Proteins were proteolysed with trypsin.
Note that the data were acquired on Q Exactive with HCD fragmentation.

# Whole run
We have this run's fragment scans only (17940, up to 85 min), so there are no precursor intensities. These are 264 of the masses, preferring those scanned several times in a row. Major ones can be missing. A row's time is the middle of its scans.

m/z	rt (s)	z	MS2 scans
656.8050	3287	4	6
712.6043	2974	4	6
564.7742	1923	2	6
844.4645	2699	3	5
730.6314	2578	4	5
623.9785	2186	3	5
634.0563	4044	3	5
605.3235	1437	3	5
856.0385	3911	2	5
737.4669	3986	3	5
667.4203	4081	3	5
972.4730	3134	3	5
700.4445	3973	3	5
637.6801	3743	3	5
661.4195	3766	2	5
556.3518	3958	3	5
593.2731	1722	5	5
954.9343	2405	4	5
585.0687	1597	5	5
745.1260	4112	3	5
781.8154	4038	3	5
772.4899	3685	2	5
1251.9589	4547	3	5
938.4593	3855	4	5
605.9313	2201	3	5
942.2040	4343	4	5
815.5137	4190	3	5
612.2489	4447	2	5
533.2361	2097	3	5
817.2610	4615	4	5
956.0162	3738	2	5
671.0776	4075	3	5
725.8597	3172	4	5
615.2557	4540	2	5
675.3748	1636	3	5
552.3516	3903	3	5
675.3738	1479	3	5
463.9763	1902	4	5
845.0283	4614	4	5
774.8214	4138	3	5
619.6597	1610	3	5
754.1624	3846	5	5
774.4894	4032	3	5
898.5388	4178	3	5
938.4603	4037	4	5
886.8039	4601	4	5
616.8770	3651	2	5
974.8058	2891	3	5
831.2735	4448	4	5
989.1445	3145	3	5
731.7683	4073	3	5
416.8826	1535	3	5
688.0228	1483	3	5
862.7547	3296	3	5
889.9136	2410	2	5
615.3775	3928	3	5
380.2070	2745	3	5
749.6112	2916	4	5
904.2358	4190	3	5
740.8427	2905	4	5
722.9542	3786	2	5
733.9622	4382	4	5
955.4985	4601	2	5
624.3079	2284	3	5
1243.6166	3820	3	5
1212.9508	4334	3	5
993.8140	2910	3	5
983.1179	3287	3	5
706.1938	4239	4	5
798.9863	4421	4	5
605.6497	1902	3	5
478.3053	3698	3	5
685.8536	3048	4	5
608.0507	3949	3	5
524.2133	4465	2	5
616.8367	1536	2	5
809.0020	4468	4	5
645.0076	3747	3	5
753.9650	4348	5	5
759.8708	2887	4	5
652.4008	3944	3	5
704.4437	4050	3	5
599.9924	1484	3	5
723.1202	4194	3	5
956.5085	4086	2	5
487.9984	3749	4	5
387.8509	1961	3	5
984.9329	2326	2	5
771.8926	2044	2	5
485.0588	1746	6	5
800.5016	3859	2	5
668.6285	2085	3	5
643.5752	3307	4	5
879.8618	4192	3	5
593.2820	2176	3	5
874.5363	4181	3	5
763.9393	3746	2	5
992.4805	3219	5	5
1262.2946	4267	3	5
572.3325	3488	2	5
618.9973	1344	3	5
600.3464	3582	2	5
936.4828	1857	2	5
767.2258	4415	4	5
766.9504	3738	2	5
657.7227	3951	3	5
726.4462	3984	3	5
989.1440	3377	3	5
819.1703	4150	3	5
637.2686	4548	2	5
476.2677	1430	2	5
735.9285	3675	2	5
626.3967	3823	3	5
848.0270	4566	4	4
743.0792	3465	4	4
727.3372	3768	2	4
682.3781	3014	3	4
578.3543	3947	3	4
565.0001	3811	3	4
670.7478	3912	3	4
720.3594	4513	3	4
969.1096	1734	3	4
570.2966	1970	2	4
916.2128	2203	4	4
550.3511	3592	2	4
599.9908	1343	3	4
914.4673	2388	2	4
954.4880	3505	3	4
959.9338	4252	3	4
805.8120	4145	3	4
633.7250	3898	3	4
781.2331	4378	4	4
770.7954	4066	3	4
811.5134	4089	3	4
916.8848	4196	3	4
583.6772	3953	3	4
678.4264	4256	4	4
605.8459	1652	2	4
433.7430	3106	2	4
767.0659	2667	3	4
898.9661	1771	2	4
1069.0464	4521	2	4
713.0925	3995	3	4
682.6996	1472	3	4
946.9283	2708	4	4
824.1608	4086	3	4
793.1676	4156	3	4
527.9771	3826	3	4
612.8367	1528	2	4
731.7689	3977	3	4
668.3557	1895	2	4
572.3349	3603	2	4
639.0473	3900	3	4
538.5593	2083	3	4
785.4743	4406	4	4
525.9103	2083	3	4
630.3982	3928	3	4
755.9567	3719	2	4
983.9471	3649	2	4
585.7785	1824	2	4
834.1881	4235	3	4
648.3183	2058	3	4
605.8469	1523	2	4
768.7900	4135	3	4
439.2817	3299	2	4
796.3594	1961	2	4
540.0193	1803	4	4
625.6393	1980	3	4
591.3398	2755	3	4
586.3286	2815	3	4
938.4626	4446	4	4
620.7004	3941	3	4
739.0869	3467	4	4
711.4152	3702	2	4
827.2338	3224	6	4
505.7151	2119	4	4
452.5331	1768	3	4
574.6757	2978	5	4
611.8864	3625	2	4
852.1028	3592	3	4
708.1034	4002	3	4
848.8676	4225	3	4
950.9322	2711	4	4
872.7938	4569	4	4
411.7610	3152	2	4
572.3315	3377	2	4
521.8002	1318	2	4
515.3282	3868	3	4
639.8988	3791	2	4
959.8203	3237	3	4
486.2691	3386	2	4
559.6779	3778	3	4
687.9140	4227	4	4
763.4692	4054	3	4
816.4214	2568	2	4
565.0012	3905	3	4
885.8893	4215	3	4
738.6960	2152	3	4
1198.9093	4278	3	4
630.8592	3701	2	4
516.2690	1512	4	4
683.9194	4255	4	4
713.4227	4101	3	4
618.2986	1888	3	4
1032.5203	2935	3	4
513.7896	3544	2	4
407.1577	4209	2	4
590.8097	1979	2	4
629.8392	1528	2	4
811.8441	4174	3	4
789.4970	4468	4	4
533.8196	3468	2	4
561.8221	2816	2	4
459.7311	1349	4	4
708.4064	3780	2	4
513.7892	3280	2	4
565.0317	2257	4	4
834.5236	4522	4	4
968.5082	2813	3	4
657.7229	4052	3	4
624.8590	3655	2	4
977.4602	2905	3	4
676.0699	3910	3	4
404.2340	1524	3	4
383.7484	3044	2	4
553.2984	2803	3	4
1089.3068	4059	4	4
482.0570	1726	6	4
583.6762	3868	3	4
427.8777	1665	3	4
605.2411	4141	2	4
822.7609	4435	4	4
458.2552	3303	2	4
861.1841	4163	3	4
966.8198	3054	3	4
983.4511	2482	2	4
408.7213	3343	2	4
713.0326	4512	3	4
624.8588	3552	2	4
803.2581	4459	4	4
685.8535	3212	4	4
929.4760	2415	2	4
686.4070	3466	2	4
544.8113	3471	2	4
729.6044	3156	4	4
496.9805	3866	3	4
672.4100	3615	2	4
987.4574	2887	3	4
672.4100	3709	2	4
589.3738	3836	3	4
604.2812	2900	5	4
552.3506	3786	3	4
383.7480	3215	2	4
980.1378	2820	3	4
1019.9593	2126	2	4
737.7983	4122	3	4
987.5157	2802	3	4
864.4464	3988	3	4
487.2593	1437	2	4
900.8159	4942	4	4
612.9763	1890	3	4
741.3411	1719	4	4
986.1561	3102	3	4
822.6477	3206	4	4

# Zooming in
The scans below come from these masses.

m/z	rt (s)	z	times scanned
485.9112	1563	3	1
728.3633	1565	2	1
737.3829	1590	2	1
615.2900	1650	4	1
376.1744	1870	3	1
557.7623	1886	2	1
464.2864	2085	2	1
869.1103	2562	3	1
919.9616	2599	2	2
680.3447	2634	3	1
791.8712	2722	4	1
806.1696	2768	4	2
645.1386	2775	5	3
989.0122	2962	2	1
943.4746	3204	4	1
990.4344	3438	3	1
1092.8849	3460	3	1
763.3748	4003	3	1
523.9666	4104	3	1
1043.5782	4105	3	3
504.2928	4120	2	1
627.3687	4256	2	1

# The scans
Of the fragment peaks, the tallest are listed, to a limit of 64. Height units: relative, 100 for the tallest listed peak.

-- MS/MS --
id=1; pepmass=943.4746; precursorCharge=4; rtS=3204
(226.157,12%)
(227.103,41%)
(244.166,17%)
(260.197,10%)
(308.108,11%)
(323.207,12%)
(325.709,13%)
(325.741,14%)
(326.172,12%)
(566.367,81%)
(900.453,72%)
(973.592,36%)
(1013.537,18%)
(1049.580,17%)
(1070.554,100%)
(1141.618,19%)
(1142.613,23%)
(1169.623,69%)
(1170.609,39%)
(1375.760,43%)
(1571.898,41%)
Possible identities:
1. ISRVEAEDLGVYYC(+57.02)FQGSHFPYTFGGGTKLEIK at M+2 - 0.60
2. none of these - 0.40
Identified fragments: 260.197 (y2); 1049.580 (y10); 900.453 (b8); 1013.537 (b9); 1070.554 (b10); 1169.623 (b11); 308.108 (int C(+57.02)F)

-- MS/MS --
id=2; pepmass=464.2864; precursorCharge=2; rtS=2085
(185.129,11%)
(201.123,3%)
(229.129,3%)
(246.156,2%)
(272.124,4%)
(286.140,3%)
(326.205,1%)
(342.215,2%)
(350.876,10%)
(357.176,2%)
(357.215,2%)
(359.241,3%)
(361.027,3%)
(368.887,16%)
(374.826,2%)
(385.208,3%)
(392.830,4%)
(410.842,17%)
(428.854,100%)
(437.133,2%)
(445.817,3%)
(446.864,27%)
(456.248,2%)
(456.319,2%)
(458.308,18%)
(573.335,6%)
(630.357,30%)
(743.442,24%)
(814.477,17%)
Possible identities:
1. IAIGDVIAR - 0.99
Identified fragments: 246.156 (y2); 359.241 (y3); 458.308 (y4); 573.335 (y5); 630.357 (y6); 743.442 (y7); 814.477 (y8); 185.129 (b2); 229.129 (y2-NH3); 342.215 (y3-NH3); 272.124 (int GDV); 286.140 (int IGD); 357.176 (int AIGD); 385.208 (int IGDV)

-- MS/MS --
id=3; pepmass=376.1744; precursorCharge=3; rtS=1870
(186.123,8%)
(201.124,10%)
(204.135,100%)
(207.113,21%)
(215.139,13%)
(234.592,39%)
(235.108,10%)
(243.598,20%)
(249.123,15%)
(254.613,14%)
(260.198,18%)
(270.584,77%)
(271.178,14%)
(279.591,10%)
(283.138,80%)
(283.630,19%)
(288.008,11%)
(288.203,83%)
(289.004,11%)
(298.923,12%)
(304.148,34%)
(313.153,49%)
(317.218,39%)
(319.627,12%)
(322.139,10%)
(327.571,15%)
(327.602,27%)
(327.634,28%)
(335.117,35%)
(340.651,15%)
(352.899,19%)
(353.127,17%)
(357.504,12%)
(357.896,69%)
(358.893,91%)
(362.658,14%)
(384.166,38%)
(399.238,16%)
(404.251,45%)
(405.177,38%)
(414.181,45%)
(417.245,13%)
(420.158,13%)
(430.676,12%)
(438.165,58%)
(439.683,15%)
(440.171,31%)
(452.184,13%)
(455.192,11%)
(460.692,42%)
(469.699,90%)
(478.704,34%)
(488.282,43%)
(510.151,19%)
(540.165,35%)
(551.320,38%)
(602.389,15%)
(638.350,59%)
Possible identities:
1. GLESDVAELR and a calcium ion in place of two protons (+37.947 Da), position not fixed by the fragments - 0.90
Identified fragments: 288.203 (y2); 417.245 (y3); 488.282 (y4); 414.181 (y7^2+); 478.704 (y8^2+); 540.165 (b5); 271.178 (y2-NH3); 399.238 (y3-H2O); 405.177 (y7-H2O^2+); 469.699 (y8-H2O^2+)

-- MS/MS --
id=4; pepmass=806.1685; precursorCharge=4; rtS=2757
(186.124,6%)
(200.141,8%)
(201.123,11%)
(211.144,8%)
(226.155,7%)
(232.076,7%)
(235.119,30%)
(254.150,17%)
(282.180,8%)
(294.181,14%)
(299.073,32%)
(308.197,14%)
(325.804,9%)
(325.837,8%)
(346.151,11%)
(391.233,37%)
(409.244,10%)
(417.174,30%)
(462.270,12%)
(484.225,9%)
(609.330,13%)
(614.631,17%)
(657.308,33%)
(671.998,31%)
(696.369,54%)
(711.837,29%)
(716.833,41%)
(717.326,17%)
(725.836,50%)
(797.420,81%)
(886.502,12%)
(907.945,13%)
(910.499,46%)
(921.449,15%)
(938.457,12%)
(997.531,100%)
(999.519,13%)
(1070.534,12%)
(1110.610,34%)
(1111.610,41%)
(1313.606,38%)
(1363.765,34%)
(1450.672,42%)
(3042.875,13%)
Possible identities:
1. HPEEM(+15.99)DRPHAPHPPLTPGVLSLTSFTSVR - 0.90
Identified fragments: 462.270 (y4); 609.330 (y5); 696.369 (y6); 797.420 (y7); 910.499 (y8); 997.531 (y9); 1110.610 (y10); 1363.765 (y13); 886.502 (y17^2+); 235.119 (b2); 346.151 (b3-H2O); 254.150 (int PGV); 308.197 (int PPL); 409.244 (int PPLT); 1111.610 (y10 isotope)

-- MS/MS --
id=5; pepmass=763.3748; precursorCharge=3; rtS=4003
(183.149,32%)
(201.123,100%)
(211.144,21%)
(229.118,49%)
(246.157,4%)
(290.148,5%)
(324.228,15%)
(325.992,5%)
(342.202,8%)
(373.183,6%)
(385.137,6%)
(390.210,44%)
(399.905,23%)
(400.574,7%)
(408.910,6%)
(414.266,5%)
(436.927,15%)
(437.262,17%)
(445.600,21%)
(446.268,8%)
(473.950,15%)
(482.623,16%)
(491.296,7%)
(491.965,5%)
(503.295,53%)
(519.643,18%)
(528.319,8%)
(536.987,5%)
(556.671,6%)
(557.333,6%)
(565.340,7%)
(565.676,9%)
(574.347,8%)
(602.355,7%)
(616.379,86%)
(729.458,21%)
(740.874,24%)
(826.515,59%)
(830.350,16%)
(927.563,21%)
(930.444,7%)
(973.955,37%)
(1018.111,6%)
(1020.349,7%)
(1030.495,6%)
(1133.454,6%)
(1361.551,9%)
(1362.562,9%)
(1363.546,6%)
Possible identities:
1. DLLSTYDFPGDDTPIIIGSAR with a sodium ion in place of a proton (+21.982 Da); the site is not settled - 0.90
Identified fragments: 246.157 (y2); 390.210 (y4); 503.295 (y5); 616.379 (y6); 729.458 (y7); 826.515 (y8); 927.563 (y9); 740.874 (y14^2+); 930.444 (y17^2+); 973.955 (y18^2+); 1030.495 (y19^2+); 229.118 (b2); 342.202 (b3); 1361.551 (b12); 373.183 (y4-NH3); 201.123 (a2); 183.149 (int PI-CO); 211.144 (int PI); 324.228 (int PII); 1362.562 (b12 isotope)

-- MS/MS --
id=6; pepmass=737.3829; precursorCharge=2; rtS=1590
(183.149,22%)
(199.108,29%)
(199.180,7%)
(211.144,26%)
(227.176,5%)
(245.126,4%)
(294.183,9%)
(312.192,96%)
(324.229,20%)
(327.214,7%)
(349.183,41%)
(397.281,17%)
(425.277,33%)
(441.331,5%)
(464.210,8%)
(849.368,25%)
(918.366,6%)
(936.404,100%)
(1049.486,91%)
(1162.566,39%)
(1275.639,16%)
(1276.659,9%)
Possible identities:
1. TPLIISGQAEDSSR - 0.99
Identified fragments: 349.183 (y3); 464.210 (y4); 849.368 (y8); 936.404 (y9); 1049.486 (y10); 1162.566 (y11); 199.108 (b2); 312.192 (b3); 425.277 (b4); 245.126 (y2-NH3); 294.183 (b3-H2O); 397.281 (a4); 183.149 (int PL-CO); 199.180 (int LI-CO); 211.144 (int PL); 227.176 (int LI); 324.229 (int PLI)

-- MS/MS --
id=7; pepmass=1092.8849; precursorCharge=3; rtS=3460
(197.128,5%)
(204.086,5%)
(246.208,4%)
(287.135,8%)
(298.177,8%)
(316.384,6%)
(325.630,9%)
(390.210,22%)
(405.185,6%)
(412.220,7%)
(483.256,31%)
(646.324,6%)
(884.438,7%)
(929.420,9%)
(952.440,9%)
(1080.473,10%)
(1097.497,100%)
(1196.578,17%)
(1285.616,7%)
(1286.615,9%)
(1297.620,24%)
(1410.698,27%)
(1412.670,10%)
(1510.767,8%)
Possible identities:
1. M(+15.99)KEIAEAYLGYPVTNAVITVPAYFNDSQR - 0.90
Identified fragments: 390.210 (y3); 929.420 (y7); 1097.497 (y9); 1196.578 (y10); 1297.620 (y11); 1410.698 (y12); 405.185 (b3); 952.440 (b8); 1285.616 (b11); 884.438 (b16^2+); 1080.473 (y9-NH3); 197.128 (int PV); 287.135 (int TNA); 298.177 (int PVT); 412.220 (int PVTN); 483.256 (int PVTNA); 1286.615 (b11 isotope)

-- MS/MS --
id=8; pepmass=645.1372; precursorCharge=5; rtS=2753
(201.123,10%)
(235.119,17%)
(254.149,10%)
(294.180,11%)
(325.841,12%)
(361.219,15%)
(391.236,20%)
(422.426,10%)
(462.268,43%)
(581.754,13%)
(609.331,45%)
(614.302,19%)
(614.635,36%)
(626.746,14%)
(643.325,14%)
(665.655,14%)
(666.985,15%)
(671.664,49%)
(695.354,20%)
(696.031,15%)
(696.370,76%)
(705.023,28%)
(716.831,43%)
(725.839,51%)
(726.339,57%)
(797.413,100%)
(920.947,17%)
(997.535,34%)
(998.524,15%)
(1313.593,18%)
The same neutral mass as scan 4, in a different charge state and at about the same time. Recurring here: that scan's b2, y4, y5, y6, y7 and y9.
Possible identities:
1. HPEEM(+15.99)DRPHAPHPPLTPGVLSLTSFTSVR - 0.85
2. none of these - 0.15
Identified fragments: 361.219 (y3); 462.268 (y4); 609.331 (y5); 696.370 (y6); 797.413 (y7); 997.535 (y9); 235.119 (b2); 1313.593 (b11); 671.664 (b18^3+); 920.947 (b16-H2O^2+); 201.123 (int LS); 254.149 (int PGV)

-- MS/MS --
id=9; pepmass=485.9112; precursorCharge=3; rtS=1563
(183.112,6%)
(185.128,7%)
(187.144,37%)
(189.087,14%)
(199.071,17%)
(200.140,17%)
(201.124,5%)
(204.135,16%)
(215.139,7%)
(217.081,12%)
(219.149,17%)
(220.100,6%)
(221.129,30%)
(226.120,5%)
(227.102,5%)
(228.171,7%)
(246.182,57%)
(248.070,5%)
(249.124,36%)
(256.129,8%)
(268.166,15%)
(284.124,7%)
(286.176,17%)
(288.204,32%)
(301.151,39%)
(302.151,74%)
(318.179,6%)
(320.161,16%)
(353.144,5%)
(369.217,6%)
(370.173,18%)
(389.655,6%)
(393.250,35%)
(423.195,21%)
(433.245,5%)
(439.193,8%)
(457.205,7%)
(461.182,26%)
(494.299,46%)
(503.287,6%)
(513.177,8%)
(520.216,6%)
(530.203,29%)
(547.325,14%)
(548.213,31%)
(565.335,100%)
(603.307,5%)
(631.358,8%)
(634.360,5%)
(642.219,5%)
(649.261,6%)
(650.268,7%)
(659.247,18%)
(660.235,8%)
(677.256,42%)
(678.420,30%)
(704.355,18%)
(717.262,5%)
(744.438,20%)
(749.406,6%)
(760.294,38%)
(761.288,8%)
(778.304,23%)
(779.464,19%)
Possible identities:
1. (+57.02)-KDC(+57.02)SETLATFVK - 0.70
2. none of these - 0.30
Identified fragments: 246.182 (y2); 393.250 (y3); 494.299 (y4); 565.335 (y5); 678.420 (y6); 779.464 (y7); 301.151 (b2); 461.182 (b3); 548.213 (b4); 677.256 (b5); 778.304 (b6); 389.655 (b6^2+); 228.171 (y2-H2O); 547.325 (y5-H2O); 284.124 (b2-NH3); 530.203 (b4-H2O); 659.247 (b5-H2O); 660.235 (b5-NH3); 760.294 (b6-H2O); 520.216 (a4); 649.261 (a5); 185.128 (int LA); 187.144 (int TL-CO); 189.087 (int SE-CO); 199.071 (int SE-H2O); 215.139 (int TL); 217.081 (int SE); 221.129 (int TF-CO); 248.070 (int C(+57.02)S); 249.124 (int TF); 268.166 (int TLA-H2O); 286.176 (int TLA); 302.151 (int ATF-H2O); 320.161 (int ATF); 433.245 (int LATF)

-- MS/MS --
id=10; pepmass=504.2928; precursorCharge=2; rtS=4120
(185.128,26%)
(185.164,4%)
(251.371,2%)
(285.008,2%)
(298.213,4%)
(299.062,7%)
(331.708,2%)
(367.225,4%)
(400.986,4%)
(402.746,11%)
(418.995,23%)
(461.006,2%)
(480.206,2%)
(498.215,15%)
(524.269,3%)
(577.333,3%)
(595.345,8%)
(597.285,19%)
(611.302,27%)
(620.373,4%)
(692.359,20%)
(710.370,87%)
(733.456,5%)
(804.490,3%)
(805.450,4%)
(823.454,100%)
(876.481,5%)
Possible identities:
1. LALDTSFLK - 0.90
Identified fragments: 595.345 (y5); 710.370 (y6); 823.454 (y7); 185.128 (b2); 298.213 (b3); 577.333 (y5-H2O); 692.359 (y6-H2O); 805.450 (y7-H2O); 876.481 (y8-H2O)

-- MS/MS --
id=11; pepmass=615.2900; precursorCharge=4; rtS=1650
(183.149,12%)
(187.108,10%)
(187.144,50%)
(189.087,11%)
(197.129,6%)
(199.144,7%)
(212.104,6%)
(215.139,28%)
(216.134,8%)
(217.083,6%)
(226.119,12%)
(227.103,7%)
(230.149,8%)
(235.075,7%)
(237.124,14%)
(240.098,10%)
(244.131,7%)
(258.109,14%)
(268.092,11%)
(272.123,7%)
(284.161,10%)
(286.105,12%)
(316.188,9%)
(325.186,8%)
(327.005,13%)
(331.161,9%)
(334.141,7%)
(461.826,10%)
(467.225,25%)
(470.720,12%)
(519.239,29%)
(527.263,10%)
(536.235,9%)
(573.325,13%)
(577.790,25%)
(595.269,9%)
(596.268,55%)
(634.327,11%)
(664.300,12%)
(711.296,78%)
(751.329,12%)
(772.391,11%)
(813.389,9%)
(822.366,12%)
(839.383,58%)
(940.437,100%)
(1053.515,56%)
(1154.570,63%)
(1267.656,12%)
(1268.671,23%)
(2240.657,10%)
Possible identities: none found

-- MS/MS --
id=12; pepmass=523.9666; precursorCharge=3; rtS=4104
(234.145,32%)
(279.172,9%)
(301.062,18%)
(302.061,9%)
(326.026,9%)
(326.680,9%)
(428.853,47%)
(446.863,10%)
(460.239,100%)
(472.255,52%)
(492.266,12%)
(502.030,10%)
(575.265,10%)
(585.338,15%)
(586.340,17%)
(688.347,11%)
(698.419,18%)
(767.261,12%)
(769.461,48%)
Possible identities:
1. SLRDIIALLDPESK - 0.99
Identified fragments: 234.145 (y2); 460.239 (y4); 575.265 (y5); 688.347 (y6); 472.255 (b4); 585.338 (b5); 698.419 (b6); 769.461 (b7)

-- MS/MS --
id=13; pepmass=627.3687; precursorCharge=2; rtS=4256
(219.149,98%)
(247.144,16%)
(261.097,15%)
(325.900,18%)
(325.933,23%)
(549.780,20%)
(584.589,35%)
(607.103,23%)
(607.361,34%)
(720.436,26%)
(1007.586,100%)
Possible identities:
1. FVSSLLTALFR - 0.90
Identified fragments: 607.361 (y5); 720.436 (y6); 1007.586 (y9); 247.144 (b2); 219.149 (a2)

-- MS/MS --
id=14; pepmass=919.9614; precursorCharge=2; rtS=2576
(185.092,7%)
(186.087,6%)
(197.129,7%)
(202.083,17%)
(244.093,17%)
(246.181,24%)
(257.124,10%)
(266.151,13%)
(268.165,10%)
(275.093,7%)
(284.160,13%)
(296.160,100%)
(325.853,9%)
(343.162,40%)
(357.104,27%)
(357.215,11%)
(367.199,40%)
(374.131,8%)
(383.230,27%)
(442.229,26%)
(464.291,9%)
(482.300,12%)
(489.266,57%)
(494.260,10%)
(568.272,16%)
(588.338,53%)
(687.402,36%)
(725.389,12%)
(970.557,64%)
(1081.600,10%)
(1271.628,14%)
Possible identities:
1. (-17.03)-QIAANSGDEPSVVVNEVK - 0.90
Identified fragments: 246.181 (y2); 489.266 (y4); 588.338 (y5); 687.402 (y6); 970.557 (y9); 296.160 (b3); 367.199 (b4); 568.272 (b6); 357.215 (y3-H2O); 197.129 (a2); 268.165 (a3); 185.092 (int PS); 186.087 (int AN); 202.083 (int NS); 244.093 (int NE); 257.124 (int AAN); 266.151 (int PSV-H2O); 284.160 (int PSV); 343.162 (int VNE); 374.131 (int NSGD); 383.230 (int PSVV); 442.229 (int VVNE); 482.300 (int PSVVV)

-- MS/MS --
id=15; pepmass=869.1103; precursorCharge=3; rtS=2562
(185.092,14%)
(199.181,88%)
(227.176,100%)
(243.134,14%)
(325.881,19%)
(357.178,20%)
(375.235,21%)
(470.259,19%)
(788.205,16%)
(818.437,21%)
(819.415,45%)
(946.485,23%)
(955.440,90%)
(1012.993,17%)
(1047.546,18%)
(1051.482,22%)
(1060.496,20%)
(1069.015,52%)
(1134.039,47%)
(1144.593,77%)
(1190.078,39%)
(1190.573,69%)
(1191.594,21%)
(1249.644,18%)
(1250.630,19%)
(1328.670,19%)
Possible identities:
1. ILLENLGEASSQPSPTQSVQETVR + a sodium ion in place of a proton (+21.982 Da) (site open) - 0.40
2. none of these - 0.60
Identified fragments: 375.235 (y3); 818.437 (y7); 946.485 (y8); 1047.546 (y9); 1144.593 (y10); 1328.670 (y12); 955.440 (y18^2+); 1069.015 (y20^2+); 1190.078 (y22^2+); 227.176 (b2); 1060.496 (y20-NH3^2+); 199.181 (a2); 185.092 (int PS); 243.134 (int LE); 357.178 (int LEN); 470.259 (int LLEN); 1190.573 (y22^2+ isotope)

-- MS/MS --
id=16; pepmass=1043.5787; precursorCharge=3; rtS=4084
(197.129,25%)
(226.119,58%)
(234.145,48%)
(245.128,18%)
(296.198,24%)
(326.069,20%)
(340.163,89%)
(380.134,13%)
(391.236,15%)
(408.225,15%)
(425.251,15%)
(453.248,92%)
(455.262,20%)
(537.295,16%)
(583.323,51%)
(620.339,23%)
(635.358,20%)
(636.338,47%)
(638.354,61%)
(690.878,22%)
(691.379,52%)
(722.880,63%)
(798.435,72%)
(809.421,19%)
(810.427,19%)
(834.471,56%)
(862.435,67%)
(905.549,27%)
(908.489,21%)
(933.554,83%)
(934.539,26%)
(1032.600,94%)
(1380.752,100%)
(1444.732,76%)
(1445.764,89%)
Possible identities:
1. LGIYPGFGGTVRLPRLIGADN(+0.98)AIEWIAAGK at M+2 - 0.20
2. LGIYPGFGGTVRLPRLIGADNAIEWIAAGK at M+3 - 0.05
3. none of these - 0.75
Deamidation and a 13C precursor both add about 1 Da.
Identified fragments (first sequence): 537.295 (y10^2+); 862.435 (b9); 934.539 (b18^2+); 583.323 (b6-H2O)

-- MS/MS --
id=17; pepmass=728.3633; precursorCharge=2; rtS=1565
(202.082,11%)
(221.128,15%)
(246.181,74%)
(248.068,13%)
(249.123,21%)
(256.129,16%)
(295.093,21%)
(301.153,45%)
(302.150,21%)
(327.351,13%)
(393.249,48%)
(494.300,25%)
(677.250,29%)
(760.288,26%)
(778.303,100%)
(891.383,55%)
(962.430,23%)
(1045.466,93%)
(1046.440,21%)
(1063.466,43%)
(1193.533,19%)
Possible identities:
1. K(+57.02)DC(+57.02)SETLATFVK - 0.35
2. KD(+57.02)C(+57.02)SETLATFVK - 0.15
3. (+57.02)-KDC(+57.02)SETLATFVK - 0.15
4. KDC(+57.02)SE(+57.02)TLATFVK - 0.10
5. none of these - 0.25
The fragments leave the site open.
Identified fragments (first sequence): 246.181 (y2); 393.249 (y3); 494.300 (y4); 301.153 (b2); 677.250 (b5); 778.303 (b6); 891.383 (b7); 962.430 (b8); 1063.466 (b9); 760.288 (b6-H2O); 1045.466 (b9-H2O); 1046.440 (b9-NH3); 1193.533 (b10-NH3); 221.128 (int TF-CO); 248.068 (int C(+57.02)S); 249.123 (int TF)

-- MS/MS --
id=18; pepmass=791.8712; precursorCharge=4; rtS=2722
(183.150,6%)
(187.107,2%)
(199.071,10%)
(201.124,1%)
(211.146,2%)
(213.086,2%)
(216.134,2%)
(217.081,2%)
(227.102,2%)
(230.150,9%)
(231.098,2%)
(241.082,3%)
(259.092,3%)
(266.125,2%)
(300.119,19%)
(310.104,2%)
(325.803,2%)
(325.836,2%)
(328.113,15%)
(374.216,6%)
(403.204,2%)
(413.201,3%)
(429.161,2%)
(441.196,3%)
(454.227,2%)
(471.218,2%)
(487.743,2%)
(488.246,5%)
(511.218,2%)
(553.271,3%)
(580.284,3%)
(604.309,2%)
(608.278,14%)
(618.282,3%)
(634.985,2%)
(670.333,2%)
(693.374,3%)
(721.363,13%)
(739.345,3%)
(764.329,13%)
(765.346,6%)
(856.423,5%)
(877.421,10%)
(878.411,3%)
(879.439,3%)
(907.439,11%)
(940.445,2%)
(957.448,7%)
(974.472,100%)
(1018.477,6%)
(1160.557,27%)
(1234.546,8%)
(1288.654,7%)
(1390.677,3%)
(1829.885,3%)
Possible identities: unknown

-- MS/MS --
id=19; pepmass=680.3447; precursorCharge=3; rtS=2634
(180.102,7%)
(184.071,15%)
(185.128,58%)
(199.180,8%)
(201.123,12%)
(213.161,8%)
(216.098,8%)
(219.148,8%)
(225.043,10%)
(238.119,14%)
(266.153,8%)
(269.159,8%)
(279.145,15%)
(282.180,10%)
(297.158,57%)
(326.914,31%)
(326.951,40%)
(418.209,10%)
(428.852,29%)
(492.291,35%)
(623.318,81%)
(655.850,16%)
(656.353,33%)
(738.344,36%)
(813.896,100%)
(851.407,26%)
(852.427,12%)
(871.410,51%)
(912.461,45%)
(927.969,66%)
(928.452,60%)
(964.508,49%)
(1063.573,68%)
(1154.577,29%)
Possible identities:
1. AILDGSGDREISTTMAFVR - 0.90
Identified fragments: 492.291 (y4); 912.461 (y8); 1154.577 (y10); 655.850 (y11^2+); 813.896 (y15^2+); 871.410 (y16^2+); 185.128 (b2)

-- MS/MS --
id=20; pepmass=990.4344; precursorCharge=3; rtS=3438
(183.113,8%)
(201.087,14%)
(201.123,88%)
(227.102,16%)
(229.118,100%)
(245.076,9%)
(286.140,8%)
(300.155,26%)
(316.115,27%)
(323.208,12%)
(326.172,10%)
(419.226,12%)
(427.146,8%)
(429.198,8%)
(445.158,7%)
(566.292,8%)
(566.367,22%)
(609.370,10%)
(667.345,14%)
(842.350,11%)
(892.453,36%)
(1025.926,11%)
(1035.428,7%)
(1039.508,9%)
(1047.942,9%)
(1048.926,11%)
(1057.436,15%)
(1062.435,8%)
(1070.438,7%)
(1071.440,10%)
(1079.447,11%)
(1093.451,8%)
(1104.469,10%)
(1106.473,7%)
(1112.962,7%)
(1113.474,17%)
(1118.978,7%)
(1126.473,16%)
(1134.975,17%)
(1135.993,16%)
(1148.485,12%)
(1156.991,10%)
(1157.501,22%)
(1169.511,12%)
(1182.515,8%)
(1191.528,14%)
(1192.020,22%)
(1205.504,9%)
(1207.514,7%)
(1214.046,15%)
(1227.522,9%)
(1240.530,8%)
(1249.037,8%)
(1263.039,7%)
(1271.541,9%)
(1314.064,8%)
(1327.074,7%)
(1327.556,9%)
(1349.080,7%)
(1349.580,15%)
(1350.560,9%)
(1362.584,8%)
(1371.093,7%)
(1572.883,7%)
Possible identities:
1. VEAEDVGVYYC(+57.02)AHNLELPY(+79.97)TFGGGTK - 0.20
2. VEAEDVGVY(+79.97)YC(+57.02)AHNLELPYTFGGGTK - 0.20
3. VEAEDVGVYY(+79.97)C(+57.02)AHNLELPYTFGGGTK - 0.10
4. none of these - 0.50
The fragments leave the site open.
Identified fragments (first sequence): 419.226 (y5); 566.292 (y6); 667.345 (y7); 1371.093 (y24^2+); 229.118 (b2); 300.155 (b3); 429.198 (b4); 1327.074 (y23-NH3^2+); 1362.584 (y24-NH3^2+); 201.123 (a2); 316.115 (int AED); 445.158 (int EAED)

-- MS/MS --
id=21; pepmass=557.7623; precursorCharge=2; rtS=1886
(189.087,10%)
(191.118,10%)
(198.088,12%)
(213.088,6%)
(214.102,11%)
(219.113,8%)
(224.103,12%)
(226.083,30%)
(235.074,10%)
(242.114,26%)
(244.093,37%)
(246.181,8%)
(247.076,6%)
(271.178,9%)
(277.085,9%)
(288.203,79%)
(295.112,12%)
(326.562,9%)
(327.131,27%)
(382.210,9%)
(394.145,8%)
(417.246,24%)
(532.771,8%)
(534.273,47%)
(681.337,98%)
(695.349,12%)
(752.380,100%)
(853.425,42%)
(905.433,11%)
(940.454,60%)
Possible identities:
1. SSSTAYM(+15.99)Q(-17.03)LK - 0.40
2. none of these - 0.60
Identified fragments: 681.337 (y5); 752.380 (y6); 853.425 (y7); 940.454 (y8); 244.093 (b3-H2O); 189.087 (int ST)

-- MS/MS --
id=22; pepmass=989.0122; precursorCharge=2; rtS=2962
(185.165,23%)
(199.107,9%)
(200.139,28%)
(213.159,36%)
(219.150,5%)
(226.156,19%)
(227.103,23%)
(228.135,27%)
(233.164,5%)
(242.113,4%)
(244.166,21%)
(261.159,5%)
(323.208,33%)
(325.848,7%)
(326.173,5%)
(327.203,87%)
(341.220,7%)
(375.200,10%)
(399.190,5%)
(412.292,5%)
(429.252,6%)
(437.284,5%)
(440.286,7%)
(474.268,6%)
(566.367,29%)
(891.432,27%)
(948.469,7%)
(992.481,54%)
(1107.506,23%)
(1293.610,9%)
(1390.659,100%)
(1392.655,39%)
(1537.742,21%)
Possible identities:
1. VLNIFPSVDTPTC(+57.02)ATSVR - 0.90
Identified fragments: 891.432 (y8); 992.481 (y9); 1107.506 (y10); 1293.610 (y12); 1390.659 (y13); 1537.742 (y14); 213.159 (b2); 327.203 (b3); 440.286 (b4); 185.165 (a2); 412.292 (a4); 199.107 (int TP); 200.139 (int LN-CO); 228.135 (int LN); 233.164 (int IF-CO); 261.159 (int IF); 341.220 (int LNI); 375.200 (int NIF); 399.190 (int PSVD)

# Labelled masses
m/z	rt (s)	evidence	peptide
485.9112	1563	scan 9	(+57.02)-KDC(+57.02)SETLATFVK (uncertain)
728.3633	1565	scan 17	K(+57.02)DC(+57.02)SETLATFVK (only a guess)
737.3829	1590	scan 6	TPLIISGQAEDSSR
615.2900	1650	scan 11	unknown
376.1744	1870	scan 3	GLESDVAELR and a calcium ion in place of two protons (+37.947 Da), position not fixed by the fragments
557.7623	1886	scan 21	SSSTAYM(+15.99)Q(-17.03)LK (only a guess)
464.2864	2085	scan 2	IAIGDVIAR
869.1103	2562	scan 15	ILLENLGEASSQPSPTQSVQETVR, carrying a sodium ion in place of a proton (+21.982 Da) at an undetermined site (only a guess)
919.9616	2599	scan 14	(-17.03)-QIAANSGDEPSVVVNEVK
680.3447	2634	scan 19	AILDGSGDREISTTMAFVR
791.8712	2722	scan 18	unknown
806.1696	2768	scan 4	HPEEM(+15.99)DRPHAPHPPLTPGVLSLTSFTSVR
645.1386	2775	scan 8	HPEEM(+15.99)DRPHAPHPPLTPGVLSLTSFTSVR
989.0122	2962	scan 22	VLNIFPSVDTPTC(+57.02)ATSVR
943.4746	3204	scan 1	ISRVEAEDLGVYYC(+57.02)FQGSHFPYTFGGGTKLEIK at M+2 (uncertain)
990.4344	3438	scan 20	VEAEDVGVYYC(+57.02)AHNLELPY(+79.97)TFGGGTK (only a guess)
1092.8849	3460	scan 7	M(+15.99)KEIAEAYLGYPVTNAVITVPAYFNDSQR
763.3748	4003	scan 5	DLLSTYDFPGDDTPIIIGSAR with a sodium ion in place of a proton (+21.982 Da) (unlocalised)
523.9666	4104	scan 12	SLRDIIALLDPESK
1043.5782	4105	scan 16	LGIYPGFGGTVRLPRLIGADN(+0.98)AIEWIAAGK at M+2 (only a guess)
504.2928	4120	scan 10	LALDTSFLK
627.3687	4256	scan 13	FVSSLLTALFR